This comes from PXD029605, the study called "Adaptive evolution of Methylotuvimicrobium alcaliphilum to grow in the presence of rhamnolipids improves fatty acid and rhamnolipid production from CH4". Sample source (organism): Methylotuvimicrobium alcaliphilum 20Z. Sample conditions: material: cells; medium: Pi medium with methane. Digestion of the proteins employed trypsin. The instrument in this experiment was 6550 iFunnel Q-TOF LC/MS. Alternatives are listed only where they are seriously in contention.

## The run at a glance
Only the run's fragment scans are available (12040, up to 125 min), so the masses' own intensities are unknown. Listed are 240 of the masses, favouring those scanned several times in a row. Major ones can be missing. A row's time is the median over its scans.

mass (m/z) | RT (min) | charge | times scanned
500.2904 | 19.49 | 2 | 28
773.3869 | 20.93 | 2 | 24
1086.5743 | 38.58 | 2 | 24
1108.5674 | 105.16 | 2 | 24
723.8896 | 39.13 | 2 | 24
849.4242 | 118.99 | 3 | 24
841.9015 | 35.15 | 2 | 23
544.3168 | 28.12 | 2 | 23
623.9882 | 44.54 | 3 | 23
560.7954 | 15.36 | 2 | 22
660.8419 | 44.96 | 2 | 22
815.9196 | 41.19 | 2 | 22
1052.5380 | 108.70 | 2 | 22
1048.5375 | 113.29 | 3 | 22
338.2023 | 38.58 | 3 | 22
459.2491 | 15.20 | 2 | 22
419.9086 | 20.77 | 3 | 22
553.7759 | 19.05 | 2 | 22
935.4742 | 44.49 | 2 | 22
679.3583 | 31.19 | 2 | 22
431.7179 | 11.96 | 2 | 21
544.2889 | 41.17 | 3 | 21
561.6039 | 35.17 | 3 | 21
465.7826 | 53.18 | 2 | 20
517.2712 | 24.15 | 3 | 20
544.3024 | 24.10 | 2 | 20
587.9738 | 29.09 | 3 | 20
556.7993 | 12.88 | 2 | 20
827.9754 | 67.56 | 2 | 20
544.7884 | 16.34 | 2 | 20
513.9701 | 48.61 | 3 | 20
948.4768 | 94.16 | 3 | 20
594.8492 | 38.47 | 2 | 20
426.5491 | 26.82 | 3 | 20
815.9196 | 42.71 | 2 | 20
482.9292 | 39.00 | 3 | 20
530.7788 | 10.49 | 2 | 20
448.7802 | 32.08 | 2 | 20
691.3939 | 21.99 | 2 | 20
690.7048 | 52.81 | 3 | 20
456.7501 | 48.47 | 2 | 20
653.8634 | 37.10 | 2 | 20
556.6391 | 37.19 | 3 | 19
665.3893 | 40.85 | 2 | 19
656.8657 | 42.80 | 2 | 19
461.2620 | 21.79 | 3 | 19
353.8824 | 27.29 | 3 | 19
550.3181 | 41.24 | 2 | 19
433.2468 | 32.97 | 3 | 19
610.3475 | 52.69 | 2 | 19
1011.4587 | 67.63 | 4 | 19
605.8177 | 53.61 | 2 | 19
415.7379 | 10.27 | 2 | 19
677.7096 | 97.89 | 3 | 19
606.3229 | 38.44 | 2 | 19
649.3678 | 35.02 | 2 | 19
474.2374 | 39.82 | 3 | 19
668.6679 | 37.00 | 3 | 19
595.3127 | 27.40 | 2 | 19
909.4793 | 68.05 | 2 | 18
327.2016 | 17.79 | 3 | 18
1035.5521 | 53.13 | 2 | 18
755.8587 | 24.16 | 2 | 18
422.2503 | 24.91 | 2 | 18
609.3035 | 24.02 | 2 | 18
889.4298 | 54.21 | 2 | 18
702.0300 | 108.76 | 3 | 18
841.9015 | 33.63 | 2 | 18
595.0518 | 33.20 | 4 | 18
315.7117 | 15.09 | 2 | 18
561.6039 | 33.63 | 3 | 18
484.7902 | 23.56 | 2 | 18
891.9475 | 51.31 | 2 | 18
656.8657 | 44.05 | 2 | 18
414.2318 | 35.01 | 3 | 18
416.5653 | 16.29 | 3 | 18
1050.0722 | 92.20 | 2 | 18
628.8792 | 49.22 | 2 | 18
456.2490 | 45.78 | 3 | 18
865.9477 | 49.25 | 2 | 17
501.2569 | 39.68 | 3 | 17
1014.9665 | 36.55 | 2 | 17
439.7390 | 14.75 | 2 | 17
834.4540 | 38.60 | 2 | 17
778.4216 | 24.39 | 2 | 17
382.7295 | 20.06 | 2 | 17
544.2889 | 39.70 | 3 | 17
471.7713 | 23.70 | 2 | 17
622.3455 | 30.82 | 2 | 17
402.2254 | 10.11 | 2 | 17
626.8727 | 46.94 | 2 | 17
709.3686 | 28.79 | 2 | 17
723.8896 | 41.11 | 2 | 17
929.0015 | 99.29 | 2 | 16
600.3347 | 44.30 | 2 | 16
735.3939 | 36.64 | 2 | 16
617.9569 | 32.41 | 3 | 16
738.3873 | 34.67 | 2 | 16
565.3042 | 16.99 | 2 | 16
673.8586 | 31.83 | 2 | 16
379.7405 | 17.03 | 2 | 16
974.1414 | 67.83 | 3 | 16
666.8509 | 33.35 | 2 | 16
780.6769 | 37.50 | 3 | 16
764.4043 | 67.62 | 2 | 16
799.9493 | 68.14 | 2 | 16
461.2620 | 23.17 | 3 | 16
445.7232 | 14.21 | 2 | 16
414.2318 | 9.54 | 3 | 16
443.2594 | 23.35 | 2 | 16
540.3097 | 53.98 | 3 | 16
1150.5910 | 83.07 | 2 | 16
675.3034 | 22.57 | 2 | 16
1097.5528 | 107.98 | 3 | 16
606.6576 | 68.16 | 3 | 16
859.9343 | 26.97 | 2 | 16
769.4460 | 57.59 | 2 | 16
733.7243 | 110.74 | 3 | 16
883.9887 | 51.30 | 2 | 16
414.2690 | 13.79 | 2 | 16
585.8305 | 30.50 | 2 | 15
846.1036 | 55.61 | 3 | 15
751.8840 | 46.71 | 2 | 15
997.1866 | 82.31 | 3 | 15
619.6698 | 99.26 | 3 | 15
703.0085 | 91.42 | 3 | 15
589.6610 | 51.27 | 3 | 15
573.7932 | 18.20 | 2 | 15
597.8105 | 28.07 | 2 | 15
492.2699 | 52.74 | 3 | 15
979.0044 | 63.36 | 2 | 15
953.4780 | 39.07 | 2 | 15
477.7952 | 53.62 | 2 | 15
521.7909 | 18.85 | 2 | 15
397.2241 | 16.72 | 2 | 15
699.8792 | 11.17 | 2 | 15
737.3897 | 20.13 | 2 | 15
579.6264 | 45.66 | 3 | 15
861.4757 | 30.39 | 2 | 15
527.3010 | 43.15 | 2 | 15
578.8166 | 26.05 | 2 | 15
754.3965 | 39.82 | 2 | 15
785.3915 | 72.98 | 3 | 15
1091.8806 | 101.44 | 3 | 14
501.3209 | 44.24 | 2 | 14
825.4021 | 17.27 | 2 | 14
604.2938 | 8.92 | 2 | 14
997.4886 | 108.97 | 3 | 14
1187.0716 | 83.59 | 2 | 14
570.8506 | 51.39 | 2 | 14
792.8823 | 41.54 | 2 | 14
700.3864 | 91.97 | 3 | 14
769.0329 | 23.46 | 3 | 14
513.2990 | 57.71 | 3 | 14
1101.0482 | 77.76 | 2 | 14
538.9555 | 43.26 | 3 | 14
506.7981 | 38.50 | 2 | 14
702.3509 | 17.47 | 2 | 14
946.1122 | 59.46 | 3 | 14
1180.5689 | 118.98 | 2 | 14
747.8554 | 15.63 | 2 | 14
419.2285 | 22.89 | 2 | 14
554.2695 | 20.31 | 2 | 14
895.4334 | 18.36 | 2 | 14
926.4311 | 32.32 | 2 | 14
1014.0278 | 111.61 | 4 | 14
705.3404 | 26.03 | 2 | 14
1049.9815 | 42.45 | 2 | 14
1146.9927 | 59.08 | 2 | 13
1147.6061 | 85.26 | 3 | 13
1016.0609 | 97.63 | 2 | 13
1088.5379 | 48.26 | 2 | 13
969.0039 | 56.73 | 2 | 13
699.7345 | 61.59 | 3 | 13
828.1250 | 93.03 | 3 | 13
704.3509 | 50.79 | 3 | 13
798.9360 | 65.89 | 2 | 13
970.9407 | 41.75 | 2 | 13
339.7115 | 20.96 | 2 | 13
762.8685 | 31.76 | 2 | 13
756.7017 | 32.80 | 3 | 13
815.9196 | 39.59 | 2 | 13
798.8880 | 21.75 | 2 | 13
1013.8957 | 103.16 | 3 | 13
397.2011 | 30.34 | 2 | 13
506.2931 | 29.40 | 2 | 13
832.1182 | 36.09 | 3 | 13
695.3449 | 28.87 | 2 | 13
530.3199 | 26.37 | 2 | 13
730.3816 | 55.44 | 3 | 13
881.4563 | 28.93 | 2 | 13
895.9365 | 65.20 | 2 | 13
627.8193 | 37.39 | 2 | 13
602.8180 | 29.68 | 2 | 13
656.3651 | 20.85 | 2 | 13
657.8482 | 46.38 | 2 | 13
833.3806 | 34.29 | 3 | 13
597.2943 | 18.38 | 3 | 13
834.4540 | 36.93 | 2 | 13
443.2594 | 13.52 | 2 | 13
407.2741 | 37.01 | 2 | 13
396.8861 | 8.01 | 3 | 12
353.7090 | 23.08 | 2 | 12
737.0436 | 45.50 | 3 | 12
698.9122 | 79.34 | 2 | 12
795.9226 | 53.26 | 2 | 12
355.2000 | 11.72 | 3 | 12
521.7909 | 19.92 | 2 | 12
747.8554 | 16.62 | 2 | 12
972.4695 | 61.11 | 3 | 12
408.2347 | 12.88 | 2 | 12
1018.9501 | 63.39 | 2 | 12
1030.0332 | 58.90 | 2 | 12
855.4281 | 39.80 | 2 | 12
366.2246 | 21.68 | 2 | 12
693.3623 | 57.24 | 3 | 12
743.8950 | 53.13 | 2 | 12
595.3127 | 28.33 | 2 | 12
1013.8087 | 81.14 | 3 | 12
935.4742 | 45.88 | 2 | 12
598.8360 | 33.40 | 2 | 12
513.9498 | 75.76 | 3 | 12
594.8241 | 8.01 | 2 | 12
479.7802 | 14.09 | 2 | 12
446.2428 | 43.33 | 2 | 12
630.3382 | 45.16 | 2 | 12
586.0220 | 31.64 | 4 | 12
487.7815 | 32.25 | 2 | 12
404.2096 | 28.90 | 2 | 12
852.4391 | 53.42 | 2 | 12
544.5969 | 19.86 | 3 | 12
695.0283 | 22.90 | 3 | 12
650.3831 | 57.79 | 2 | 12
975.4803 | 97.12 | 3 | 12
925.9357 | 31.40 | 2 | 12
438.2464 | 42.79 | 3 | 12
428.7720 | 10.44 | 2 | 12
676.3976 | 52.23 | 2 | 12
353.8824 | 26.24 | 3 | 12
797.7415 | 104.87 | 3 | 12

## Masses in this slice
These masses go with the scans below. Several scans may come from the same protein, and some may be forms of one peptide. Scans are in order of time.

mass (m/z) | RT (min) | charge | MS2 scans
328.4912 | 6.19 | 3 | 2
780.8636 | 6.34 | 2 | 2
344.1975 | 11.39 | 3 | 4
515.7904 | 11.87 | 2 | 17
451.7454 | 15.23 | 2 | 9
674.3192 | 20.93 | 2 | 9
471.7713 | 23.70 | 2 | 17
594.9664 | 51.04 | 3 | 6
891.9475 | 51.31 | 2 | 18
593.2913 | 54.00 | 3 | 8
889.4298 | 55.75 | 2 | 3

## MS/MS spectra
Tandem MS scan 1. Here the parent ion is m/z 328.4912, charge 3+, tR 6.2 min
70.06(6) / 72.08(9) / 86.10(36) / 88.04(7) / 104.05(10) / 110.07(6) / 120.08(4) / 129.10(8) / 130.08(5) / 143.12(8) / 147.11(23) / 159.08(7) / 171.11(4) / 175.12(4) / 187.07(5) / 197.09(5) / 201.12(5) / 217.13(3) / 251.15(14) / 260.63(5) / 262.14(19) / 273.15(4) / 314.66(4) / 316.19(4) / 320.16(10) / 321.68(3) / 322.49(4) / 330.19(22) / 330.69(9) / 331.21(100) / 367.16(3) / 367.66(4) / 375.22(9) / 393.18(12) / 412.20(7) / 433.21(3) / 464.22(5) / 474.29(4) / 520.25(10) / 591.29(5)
Best hit: IHPGDAMDK - near certain
From: Glutamine synthetase (glnA, G4T2S0)
Peak annotations: 262.14 [y2]; 393.18 [y3]; 197.09 [y3++]; 464.22 [y4]; 367.16 [y7++]; 251.15 [b2]; 520.25 [b5]; 260.63 [b5++]; 591.29 [b6]; 129.10 [y1-H2O]; 130.08 [y1-NH3]; 330.19 [b3-H2O]; 322.49 [p-H2O+++]; 159.08 [DA-CO internal]; 187.07 [DA internal]; 70.06 [imm P]; 86.10 [imm L/I]; 88.04 [imm D]; 104.05 [imm M]; 110.07 [imm H]

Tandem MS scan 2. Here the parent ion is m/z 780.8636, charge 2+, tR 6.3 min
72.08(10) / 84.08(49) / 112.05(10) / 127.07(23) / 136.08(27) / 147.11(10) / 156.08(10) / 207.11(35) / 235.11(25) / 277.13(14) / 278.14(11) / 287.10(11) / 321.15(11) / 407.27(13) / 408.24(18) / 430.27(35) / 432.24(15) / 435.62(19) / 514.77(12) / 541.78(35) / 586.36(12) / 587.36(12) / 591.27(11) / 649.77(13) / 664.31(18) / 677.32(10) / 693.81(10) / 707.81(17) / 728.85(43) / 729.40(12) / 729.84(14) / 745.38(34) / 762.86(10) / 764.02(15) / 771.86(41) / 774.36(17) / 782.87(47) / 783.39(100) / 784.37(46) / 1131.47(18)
Best hit: AYEDGNMGHRPSVK - very likely
From: Glutamine synthetase (glnA, G4T2S0)
Peak annotations: 147.11 [y1]; 430.27 [y4]; 586.36 [y5]; 541.78 [y10++]; 235.11 [b2]; 1131.47 [b10]; 707.81 [b13++]; 649.77 [b12-NH3++]; 207.11 [a2]; 771.86 [p-H2O++]; 287.10 [DGN internal]; 72.08 [imm V]; 84.08 [imm K-NH3]; 136.08 [imm Y]

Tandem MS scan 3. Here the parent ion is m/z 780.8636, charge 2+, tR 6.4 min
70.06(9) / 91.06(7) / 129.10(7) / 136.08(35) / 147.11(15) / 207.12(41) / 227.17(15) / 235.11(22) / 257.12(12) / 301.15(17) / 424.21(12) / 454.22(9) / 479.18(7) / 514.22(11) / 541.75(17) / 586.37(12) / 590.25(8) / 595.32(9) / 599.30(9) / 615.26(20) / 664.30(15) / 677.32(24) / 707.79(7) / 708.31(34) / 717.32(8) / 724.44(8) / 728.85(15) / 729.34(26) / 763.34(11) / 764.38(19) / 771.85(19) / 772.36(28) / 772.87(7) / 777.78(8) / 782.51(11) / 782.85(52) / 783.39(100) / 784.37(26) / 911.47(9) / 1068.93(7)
Same precursor as scan 2 and at about the same time. Shared peaks include that scan's b2, y1 and y5.
Best hit: AYEDGNMGHRPSVK - very likely
From: Glutamine synthetase (glnA, G4T2S0)
Peak annotations: 147.11 [y1]; 586.37 [y5]; 911.47 [y8]; 599.30 [y11++]; 235.11 [b2]; 479.18 [b4]; 129.10 [y1-H2O]; 207.12 [a2]; 771.85 [p-H2O++]; 772.36 [p-NH3++]; 70.06 [imm P]; 136.08 [imm Y]

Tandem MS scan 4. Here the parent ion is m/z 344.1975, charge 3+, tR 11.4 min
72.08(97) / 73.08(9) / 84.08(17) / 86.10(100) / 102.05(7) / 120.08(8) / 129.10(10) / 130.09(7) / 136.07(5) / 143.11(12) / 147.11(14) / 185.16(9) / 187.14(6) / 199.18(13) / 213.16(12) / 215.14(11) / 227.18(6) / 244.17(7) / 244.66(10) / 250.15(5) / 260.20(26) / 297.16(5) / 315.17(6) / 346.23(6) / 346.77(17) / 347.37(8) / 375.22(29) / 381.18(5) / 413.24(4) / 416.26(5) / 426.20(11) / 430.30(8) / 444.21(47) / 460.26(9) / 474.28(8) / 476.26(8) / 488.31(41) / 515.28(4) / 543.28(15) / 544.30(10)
Best hit: KADEVLDLK - near certain
From: Glutamine synthetase (glnA, G4T2S0)
Peak annotations: 147.11 [y1]; 260.20 [y2]; 375.22 [y3]; 488.31 [y4]; 244.66 [y4++]; 315.17 [b3]; 444.21 [b4]; 543.28 [b5]; 129.10 [y1-H2O]; 130.09 [y1-NH3]; 297.16 [b3-H2O]; 426.20 [b4-H2O]; 185.16 [VL-CO internal]; 213.16 [VL internal]; 72.08 [imm V]; 84.08 [imm K-NH3]; 86.10 [imm L/I]; 102.05 [imm E]; 73.08 [imm V isotope]

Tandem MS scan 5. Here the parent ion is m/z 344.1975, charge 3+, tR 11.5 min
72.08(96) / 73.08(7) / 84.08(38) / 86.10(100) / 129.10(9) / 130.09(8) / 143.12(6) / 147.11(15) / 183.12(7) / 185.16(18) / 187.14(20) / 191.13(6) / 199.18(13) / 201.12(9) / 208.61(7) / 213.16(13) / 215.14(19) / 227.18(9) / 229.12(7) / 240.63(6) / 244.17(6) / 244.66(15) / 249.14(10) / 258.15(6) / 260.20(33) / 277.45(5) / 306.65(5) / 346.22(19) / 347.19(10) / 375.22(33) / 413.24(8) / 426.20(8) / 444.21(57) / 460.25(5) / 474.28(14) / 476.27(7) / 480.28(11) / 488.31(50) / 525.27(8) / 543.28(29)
The same precursor as scan 4 and at about the same time. Recurring here: scan 4's b4, b5, y1, y2, y3, y4 and y4++.
Best hit: KADEVLDLK - near certain
From: Glutamine synthetase (glnA, G4T2S0)
Peak annotations: 147.11 [y1]; 260.20 [y2]; 375.22 [y3]; 488.31 [y4]; 244.66 [y4++]; 444.21 [b4]; 543.28 [b5]; 129.10 [y1-H2O]; 130.09 [y1-NH3]; 426.20 [b4-H2O]; 525.27 [b5-H2O]; 185.16 [VL-CO internal]; 201.12 [EV-CO internal]; 213.16 [VL internal]; 229.12 [EV internal]; 72.08 [imm V]; 84.08 [imm K-NH3]; 86.10 [imm L/I]; 73.08 [imm V isotope]

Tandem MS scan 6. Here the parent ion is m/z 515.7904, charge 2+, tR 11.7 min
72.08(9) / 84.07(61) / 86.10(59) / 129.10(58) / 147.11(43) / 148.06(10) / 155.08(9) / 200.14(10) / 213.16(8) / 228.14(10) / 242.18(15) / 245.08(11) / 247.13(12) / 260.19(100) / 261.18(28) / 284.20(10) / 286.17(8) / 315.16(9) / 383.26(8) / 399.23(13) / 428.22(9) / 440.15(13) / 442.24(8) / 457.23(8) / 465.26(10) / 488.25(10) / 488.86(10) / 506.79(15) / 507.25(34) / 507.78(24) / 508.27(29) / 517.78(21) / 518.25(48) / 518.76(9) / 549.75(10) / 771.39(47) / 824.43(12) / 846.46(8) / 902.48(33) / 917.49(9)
Same neutral mass as scan 4, at another charge and at about the same time. Recurring here: scan 4's b3, y1 and y2.
Best hit: KADEVLDLK - near certain
From: Glutamine synthetase (glnA, G4T2S0)
Peak annotations: 147.11 [y1]; 260.19 [y2]; 902.48 [y8]; 200.14 [b2]; 315.16 [b3]; 771.39 [b7]; 129.10 [y1-H2O]; 506.79 [p-H2O++]; 457.23 [DEVL internal]; 72.08 [imm V]; 86.10 [imm L/I]

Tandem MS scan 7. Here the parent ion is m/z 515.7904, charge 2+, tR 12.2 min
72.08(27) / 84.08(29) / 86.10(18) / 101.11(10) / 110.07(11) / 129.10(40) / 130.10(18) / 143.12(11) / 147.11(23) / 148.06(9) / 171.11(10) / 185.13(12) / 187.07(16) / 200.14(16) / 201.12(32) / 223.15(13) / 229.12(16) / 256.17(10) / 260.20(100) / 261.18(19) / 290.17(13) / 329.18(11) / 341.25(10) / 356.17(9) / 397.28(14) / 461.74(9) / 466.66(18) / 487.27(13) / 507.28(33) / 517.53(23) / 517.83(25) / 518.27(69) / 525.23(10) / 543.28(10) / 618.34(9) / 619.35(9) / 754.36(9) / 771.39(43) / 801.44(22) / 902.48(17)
Same precursor as scan 6 and at about the same time. Recurring here: scan 6's b2, b7, y1, y2 and y8.
Best hit: KADEVLDLK - near certain
From: Glutamine synthetase (glnA, G4T2S0)
Peak annotations: 147.11 [y1]; 260.20 [y2]; 902.48 [y8]; 200.14 [b2]; 543.28 [b5]; 771.39 [b7]; 129.10 [y1-H2O]; 754.36 [b7-NH3]; 101.11 [a1]; 507.28 [p-NH3++]; 72.08 [imm V]; 84.08 [imm K-NH3]; 86.10 [imm L/I]

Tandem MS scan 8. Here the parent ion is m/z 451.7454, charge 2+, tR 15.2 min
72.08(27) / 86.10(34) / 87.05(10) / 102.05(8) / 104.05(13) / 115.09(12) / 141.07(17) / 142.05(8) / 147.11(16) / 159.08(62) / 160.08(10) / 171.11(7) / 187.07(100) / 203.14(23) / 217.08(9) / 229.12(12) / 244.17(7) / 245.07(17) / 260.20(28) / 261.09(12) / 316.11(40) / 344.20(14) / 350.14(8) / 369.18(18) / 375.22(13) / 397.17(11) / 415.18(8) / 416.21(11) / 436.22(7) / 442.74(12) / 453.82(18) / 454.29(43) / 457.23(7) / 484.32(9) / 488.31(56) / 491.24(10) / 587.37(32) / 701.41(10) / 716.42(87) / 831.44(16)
Relative to scan 6, the neutral mass is about 128.09 Da lighter. Shared peaks include scan 6's y1 and y2. Moved by the same mass: scan 6's b3 to 187.07 (b2 here).
Best hit: ADEVLDLK - near certain
From: Glutamine synthetase (glnA, G4T2S0)
Peak annotations: 147.11 [y1]; 260.20 [y2]; 375.22 [y3]; 488.31 [y4]; 587.37 [y5]; 716.42 [y6]; 831.44 [y7]; 187.07 [b2]; 316.11 [b3]; 415.18 [b4]; 397.17 [b4-H2O]; 442.74 [p-H2O++]; 229.12 [EV internal]; 457.23 [DEVL internal]; 72.08 [imm V]; 86.10 [imm L/I]; 102.05 [imm E]

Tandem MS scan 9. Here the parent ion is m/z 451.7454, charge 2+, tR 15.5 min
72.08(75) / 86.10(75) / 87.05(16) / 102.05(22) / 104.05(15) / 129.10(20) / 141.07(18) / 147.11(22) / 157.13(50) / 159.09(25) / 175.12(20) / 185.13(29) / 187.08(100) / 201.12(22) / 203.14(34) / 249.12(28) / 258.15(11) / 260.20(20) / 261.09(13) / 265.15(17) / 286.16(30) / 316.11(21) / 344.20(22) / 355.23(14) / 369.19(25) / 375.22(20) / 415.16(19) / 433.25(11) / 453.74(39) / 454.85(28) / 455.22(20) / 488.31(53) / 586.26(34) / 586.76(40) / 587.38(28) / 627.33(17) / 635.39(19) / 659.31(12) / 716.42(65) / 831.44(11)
Same precursor as scan 8 and at about the same time. Shared peaks include scan 8's b3, y1, y2, y3, y4, y5, y6 and y7.
Best hit: ADEVLDLK - near certain
From: Glutamine synthetase (glnA, G4T2S0)
Peak annotations: 147.11 [y1]; 260.20 [y2]; 375.22 [y3]; 488.31 [y4]; 587.38 [y5]; 716.42 [y6]; 831.44 [y7]; 316.11 [b3]; 72.08 [imm V]; 86.10 [imm L/I]; 102.05 [imm E]

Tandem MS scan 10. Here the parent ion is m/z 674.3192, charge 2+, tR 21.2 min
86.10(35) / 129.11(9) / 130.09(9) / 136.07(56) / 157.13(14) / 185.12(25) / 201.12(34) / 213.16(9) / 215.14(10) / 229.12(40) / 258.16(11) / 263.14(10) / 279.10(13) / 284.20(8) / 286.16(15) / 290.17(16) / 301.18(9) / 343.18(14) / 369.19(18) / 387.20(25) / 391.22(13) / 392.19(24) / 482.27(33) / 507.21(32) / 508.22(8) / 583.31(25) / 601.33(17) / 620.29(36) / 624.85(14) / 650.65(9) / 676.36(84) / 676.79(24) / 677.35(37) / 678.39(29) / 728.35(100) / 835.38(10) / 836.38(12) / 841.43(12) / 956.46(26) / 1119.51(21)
Best hit: DLYDLPPEEEK - very likely
From: Glutamine synthetase (glnA, G4T2S0)
Peak annotations: 728.35 [y6]; 841.43 [y7]; 956.46 [y8]; 1119.51 [y9]; 229.12 [b2]; 507.21 [b4]; 620.29 [b5]; 130.09 [y1-NH3]; 201.12 [a2]; 279.10 [YD internal]; 86.10 [imm L/I]; 136.07 [imm Y]

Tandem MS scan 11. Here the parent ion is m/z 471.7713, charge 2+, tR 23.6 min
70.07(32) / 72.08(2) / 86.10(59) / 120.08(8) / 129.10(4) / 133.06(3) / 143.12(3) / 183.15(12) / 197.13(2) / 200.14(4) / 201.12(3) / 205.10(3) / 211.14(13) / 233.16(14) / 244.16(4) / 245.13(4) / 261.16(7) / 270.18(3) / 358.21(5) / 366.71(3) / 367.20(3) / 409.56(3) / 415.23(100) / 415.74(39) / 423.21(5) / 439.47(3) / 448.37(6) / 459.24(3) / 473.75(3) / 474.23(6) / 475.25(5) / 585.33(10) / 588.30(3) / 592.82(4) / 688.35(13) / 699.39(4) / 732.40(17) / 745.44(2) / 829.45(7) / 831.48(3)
Best hit: IPFINNPK - near certain
From: Glutamine synthetase (glnA, G4T2S0)
Peak annotations: 244.16 [y2]; 732.40 [y6]; 366.71 [y6++]; 829.45 [y7]; 415.23 [y7++]; 211.14 [b2]; 358.21 [b3]; 585.33 [b5]; 699.39 [b6]; 129.10 [y1-H2O]; 183.15 [a2]; 233.16 [FI-CO internal]; 245.13 [PF internal]; 261.16 [FI internal]; 70.07 [imm P]; 86.10 [imm L/I]; 120.08 [imm F]

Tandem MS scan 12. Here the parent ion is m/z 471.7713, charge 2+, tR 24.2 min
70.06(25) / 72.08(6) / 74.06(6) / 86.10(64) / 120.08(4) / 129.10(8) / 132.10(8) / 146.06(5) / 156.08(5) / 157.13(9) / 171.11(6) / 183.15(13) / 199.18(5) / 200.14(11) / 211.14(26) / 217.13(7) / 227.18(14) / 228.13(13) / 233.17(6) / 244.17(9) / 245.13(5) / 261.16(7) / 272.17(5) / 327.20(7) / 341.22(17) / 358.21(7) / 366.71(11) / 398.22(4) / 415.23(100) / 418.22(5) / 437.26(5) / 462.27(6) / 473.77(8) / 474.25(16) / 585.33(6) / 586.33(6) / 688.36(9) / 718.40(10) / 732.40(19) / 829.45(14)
Same precursor as scan 11. The peaks in common include scan 11's b3, y2, y6, y6++, y7 and y7++.
Best hit: IPFINNPK - near certain
From: Glutamine synthetase (glnA, G4T2S0)
Peak annotations: 244.17 [y2]; 732.40 [y6]; 366.71 [y6++]; 829.45 [y7]; 415.23 [y7++]; 358.21 [b3]; 129.10 [y1-H2O]; 183.15 [a2]; 200.14 [IN-CO internal]; 217.13 [PF-CO internal]; 228.13 [IN internal]; 245.13 [PF internal]; 261.16 [FI internal]; 70.06 [imm P]; 86.10 [imm L/I]; 120.08 [imm F]

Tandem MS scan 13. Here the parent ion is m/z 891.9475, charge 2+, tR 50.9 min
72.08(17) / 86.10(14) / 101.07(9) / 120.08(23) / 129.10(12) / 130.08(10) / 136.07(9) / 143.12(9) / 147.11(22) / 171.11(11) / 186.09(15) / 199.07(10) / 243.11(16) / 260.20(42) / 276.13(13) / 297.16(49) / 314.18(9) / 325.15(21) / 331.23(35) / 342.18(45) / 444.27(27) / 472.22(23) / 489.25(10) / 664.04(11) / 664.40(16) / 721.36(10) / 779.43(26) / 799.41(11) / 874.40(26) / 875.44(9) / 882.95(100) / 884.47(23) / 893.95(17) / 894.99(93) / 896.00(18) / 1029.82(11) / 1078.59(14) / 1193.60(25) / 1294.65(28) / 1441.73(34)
Best hit: QGGVFTDDAIDGYIALK - near certain
From: Glutamine synthetase (glnA, G4T2S0)
Peak annotations: 147.11 [y1]; 260.20 [y2]; 331.23 [y3]; 664.40 [y6]; 779.43 [y7]; 1078.59 [y10]; 1193.60 [y11]; 1294.65 [y12]; 1441.73 [y13]; 721.36 [y13++]; 799.41 [y15++]; 186.09 [b2]; 243.11 [b3]; 342.18 [b4]; 489.25 [b5]; 129.10 [y1-H2O]; 130.08 [y1-NH3]; 325.15 [b4-NH3]; 472.22 [b5-NH3]; 314.18 [a4]; 882.95 [p-H2O++]; 72.08 [imm V]; 86.10 [imm L/I]; 120.08 [imm F]; 136.07 [imm Y]

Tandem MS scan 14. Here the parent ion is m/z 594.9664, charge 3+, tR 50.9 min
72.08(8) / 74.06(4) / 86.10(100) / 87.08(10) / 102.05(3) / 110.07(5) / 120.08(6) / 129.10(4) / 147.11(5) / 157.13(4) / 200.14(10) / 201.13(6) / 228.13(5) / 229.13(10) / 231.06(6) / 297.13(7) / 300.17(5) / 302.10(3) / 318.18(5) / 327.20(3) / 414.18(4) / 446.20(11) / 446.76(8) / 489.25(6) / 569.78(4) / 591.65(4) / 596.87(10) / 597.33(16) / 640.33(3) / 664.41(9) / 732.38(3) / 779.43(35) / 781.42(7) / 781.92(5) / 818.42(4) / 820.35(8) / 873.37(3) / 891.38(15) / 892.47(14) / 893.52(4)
The same neutral mass as scan 13, at another charge and at about the same time. Recurring here: scan 13's b5, y1, y6 and y7.
Best hit: QGGVFTDDAIDGYIALK - very likely
From: Glutamine synthetase (glnA, G4T2S0)
Peak annotations: 147.11 [y1]; 74.06 [y1++]; 664.41 [y6]; 779.43 [y7]; 446.76 [y8++]; 489.25 [b5]; 820.35 [b8]; 891.38 [b9]; 873.37 [b9-H2O]; 231.06 [DD internal]; 302.10 [DDA internal]; 72.08 [imm V]; 86.10 [imm L/I]; 120.08 [imm F]

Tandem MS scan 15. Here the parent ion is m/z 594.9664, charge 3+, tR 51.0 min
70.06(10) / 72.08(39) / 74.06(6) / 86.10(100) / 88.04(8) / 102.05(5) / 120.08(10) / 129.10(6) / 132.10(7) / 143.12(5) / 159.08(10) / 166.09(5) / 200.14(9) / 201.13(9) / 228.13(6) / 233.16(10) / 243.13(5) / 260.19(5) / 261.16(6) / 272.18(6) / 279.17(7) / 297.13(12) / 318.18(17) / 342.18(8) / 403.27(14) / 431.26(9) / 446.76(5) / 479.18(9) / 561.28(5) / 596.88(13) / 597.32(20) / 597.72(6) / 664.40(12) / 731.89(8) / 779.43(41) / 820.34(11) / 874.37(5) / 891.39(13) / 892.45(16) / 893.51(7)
Same precursor as scan 14 and at about the same time. Shared peaks include scan 14's b8, b9, y6, y7 and y8++.
Best hit: QGGVFTDDAIDGYIALK - very likely
From: Glutamine synthetase (glnA, G4T2S0)
Peak annotations: 260.19 [y2]; 664.40 [y6]; 779.43 [y7]; 446.76 [y8++]; 342.18 [b4]; 820.34 [b8]; 891.39 [b9]; 129.10 [y1-H2O]; 874.37 [b9-NH3]; 479.18 [FTDD internal]; 72.08 [imm V]; 86.10 [imm L/I]; 88.04 [imm D]; 120.08 [imm F]

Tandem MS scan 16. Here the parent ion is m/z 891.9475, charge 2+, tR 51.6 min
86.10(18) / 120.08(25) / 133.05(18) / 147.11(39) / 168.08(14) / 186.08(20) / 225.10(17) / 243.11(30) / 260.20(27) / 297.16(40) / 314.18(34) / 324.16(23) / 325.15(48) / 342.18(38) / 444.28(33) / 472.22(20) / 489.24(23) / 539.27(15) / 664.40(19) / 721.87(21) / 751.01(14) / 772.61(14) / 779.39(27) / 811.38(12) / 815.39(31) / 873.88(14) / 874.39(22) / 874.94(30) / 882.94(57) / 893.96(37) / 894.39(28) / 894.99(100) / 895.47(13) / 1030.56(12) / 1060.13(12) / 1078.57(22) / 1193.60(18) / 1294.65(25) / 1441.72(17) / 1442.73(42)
The same precursor as scan 13. Recurring here: that scan's b5, y1, y2, y6, y10, y11, y12 and y13.
Best hit: QGGVFTDDAIDGYIALK - near certain
From: Glutamine synthetase (glnA, G4T2S0)
Peak annotations: 147.11 [y1]; 260.20 [y2]; 664.40 [y6]; 1078.57 [y10]; 1193.60 [y11]; 1294.65 [y12]; 1441.72 [y13]; 186.08 [b2]; 243.11 [b3]; 489.24 [b5]; 168.08 [b2-H2O]; 225.10 [b3-H2O]; 324.16 [b4-H2O]; 325.15 [b4-NH3]; 472.22 [b5-NH3]; 882.94 [p-H2O++]; 86.10 [imm L/I]; 120.08 [imm F]

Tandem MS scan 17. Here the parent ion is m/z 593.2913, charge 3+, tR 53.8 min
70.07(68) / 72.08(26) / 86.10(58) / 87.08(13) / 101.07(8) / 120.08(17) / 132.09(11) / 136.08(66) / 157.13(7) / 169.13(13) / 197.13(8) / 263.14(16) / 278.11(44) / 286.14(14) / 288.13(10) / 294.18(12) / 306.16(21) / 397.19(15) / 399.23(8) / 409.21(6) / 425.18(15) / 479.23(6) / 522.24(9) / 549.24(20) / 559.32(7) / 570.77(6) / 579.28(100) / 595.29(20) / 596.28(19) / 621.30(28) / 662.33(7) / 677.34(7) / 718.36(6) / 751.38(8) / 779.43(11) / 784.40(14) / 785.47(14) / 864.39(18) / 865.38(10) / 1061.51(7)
Best hit: GGYFPVPPVDSLQDMR - near certain
From: Glutamine synthetase (glnA, G4T2S0)
Peak annotations: 306.16 [y2]; 549.24 [y4]; 662.33 [y5]; 864.39 [y7]; 579.28 [y10++]; 677.34 [y12++]; 278.11 [b3]; 425.18 [b4]; 522.24 [b5]; 621.30 [b6]; 718.36 [b7]; 570.77 [y10-NH3++]; 397.19 [a4]; 294.18 [PVP internal]; 70.07 [imm P]; 72.08 [imm V]; 86.10 [imm L/I]; 101.07 [imm Q]; 120.08 [imm F]; 136.08 [imm Y]

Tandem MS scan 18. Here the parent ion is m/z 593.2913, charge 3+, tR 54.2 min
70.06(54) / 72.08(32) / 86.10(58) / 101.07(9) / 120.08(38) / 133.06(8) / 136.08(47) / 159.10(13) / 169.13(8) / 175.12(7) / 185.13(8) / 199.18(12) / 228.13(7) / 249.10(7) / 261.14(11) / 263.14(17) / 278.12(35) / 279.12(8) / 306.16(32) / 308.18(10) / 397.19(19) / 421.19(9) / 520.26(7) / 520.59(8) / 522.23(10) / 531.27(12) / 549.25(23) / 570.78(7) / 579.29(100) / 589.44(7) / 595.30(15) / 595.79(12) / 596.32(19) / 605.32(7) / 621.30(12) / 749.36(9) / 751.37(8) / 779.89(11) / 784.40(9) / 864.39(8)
The same precursor as scan 17 and at about the same time. The peaks in common include scan 17's b5, b6, y2, y4, y7 and y10++.
Best hit: GGYFPVPPVDSLQDMR - near certain
From: Glutamine synthetase (glnA, G4T2S0)
Peak annotations: 175.12 [y1]; 306.16 [y2]; 421.19 [y3]; 549.25 [y4]; 749.36 [y6]; 864.39 [y7]; 579.29 [y10++]; 522.23 [b5]; 621.30 [b6]; 570.78 [y10-NH3++]; 70.06 [imm P]; 72.08 [imm V]; 86.10 [imm L/I]; 101.07 [imm Q]; 120.08 [imm F]; 136.08 [imm Y]

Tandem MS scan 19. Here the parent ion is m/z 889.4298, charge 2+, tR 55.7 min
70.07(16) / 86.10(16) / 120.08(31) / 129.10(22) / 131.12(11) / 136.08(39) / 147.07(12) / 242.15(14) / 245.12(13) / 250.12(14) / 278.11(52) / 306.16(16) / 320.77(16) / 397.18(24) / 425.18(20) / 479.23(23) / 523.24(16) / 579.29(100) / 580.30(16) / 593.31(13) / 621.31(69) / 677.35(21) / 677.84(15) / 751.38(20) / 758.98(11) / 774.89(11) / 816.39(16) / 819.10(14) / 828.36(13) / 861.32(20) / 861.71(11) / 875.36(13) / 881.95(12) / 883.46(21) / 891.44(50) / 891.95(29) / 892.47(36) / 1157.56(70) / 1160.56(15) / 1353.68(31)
The same neutral mass as scan 17, at another charge, but 2 min later. The peaks in common include that scan's b3, b4, b6, y2, y10++ and y12++.
Best hit: GGYFPVPPVDSLQDMR - very likely
From: Glutamine synthetase (glnA, G4T2S0)
Peak annotations: 306.16 [y2]; 1157.56 [y10]; 579.29 [y10++]; 1353.68 [y12]; 677.35 [y12++]; 278.11 [b3]; 425.18 [b4]; 621.31 [b6]; 250.12 [a3]; 593.31 [a6]; 242.15 [LQ internal]; 70.07 [imm P]; 86.10 [imm L/I]; 120.08 [imm F]; 136.08 [imm Y]

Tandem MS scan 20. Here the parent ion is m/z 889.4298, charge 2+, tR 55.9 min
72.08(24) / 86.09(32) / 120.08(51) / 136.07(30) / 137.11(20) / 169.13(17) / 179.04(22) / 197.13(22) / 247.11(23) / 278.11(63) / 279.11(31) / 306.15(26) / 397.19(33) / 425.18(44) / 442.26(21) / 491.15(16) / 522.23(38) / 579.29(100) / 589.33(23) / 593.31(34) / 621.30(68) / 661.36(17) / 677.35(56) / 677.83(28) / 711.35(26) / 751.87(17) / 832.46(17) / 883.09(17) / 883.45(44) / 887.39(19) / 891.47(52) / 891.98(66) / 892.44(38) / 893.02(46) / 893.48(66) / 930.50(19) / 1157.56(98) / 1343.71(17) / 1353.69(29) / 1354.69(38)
The same precursor as scan 19 and at about the same time. Recurring here: that scan's b3, b4, b6, y2, y10, y10++, y12 and y12++.
Best hit: GGYFPVPPVDSLQDMR - very likely
From: Glutamine synthetase (glnA, G4T2S0)
Peak annotations: 306.15 [y2]; 1157.56 [y10]; 579.29 [y10++]; 1353.69 [y12]; 677.35 [y12++]; 278.11 [b3]; 425.18 [b4]; 522.23 [b5]; 621.30 [b6]; 397.19 [a4]; 593.31 [a6]; 72.08 [imm V]; 86.09 [imm L/I]; 120.08 [imm F]; 136.07 [imm Y]; 1354.69 [y12 isotope]

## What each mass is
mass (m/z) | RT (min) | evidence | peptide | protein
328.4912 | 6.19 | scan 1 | IHPGDAMDK | glnA
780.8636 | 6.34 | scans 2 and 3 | AYEDGNMGHRPSVK | glnA
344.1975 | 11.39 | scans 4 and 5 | KADEVLDLK | glnA
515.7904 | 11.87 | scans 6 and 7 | KADEVLDLK | glnA
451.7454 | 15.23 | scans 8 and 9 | ADEVLDLK | glnA
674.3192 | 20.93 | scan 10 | DLYDLPPEEEK | glnA
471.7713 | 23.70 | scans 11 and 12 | IPFINNPK | glnA
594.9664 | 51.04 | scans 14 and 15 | QGGVFTDDAIDGYIALK | glnA
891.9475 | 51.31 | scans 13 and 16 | QGGVFTDDAIDGYIALK | glnA
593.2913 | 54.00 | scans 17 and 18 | GGYFPVPPVDSLQDMR | glnA
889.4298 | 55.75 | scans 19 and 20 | GGYFPVPPVDSLQDMR | glnA

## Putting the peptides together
- Scans 1, 2, 3, 4, 5, 6, 7, 8, 9, 10, 11, 12, 13, 14, 15, 16, 17, 18, 19 and 20: 8 peptides of Glutamine synthetase (glnA, G4T2S0). These scans cover residues 164-193, 232-240, 346-353, 387-406 and 431-447 of its 469 residues.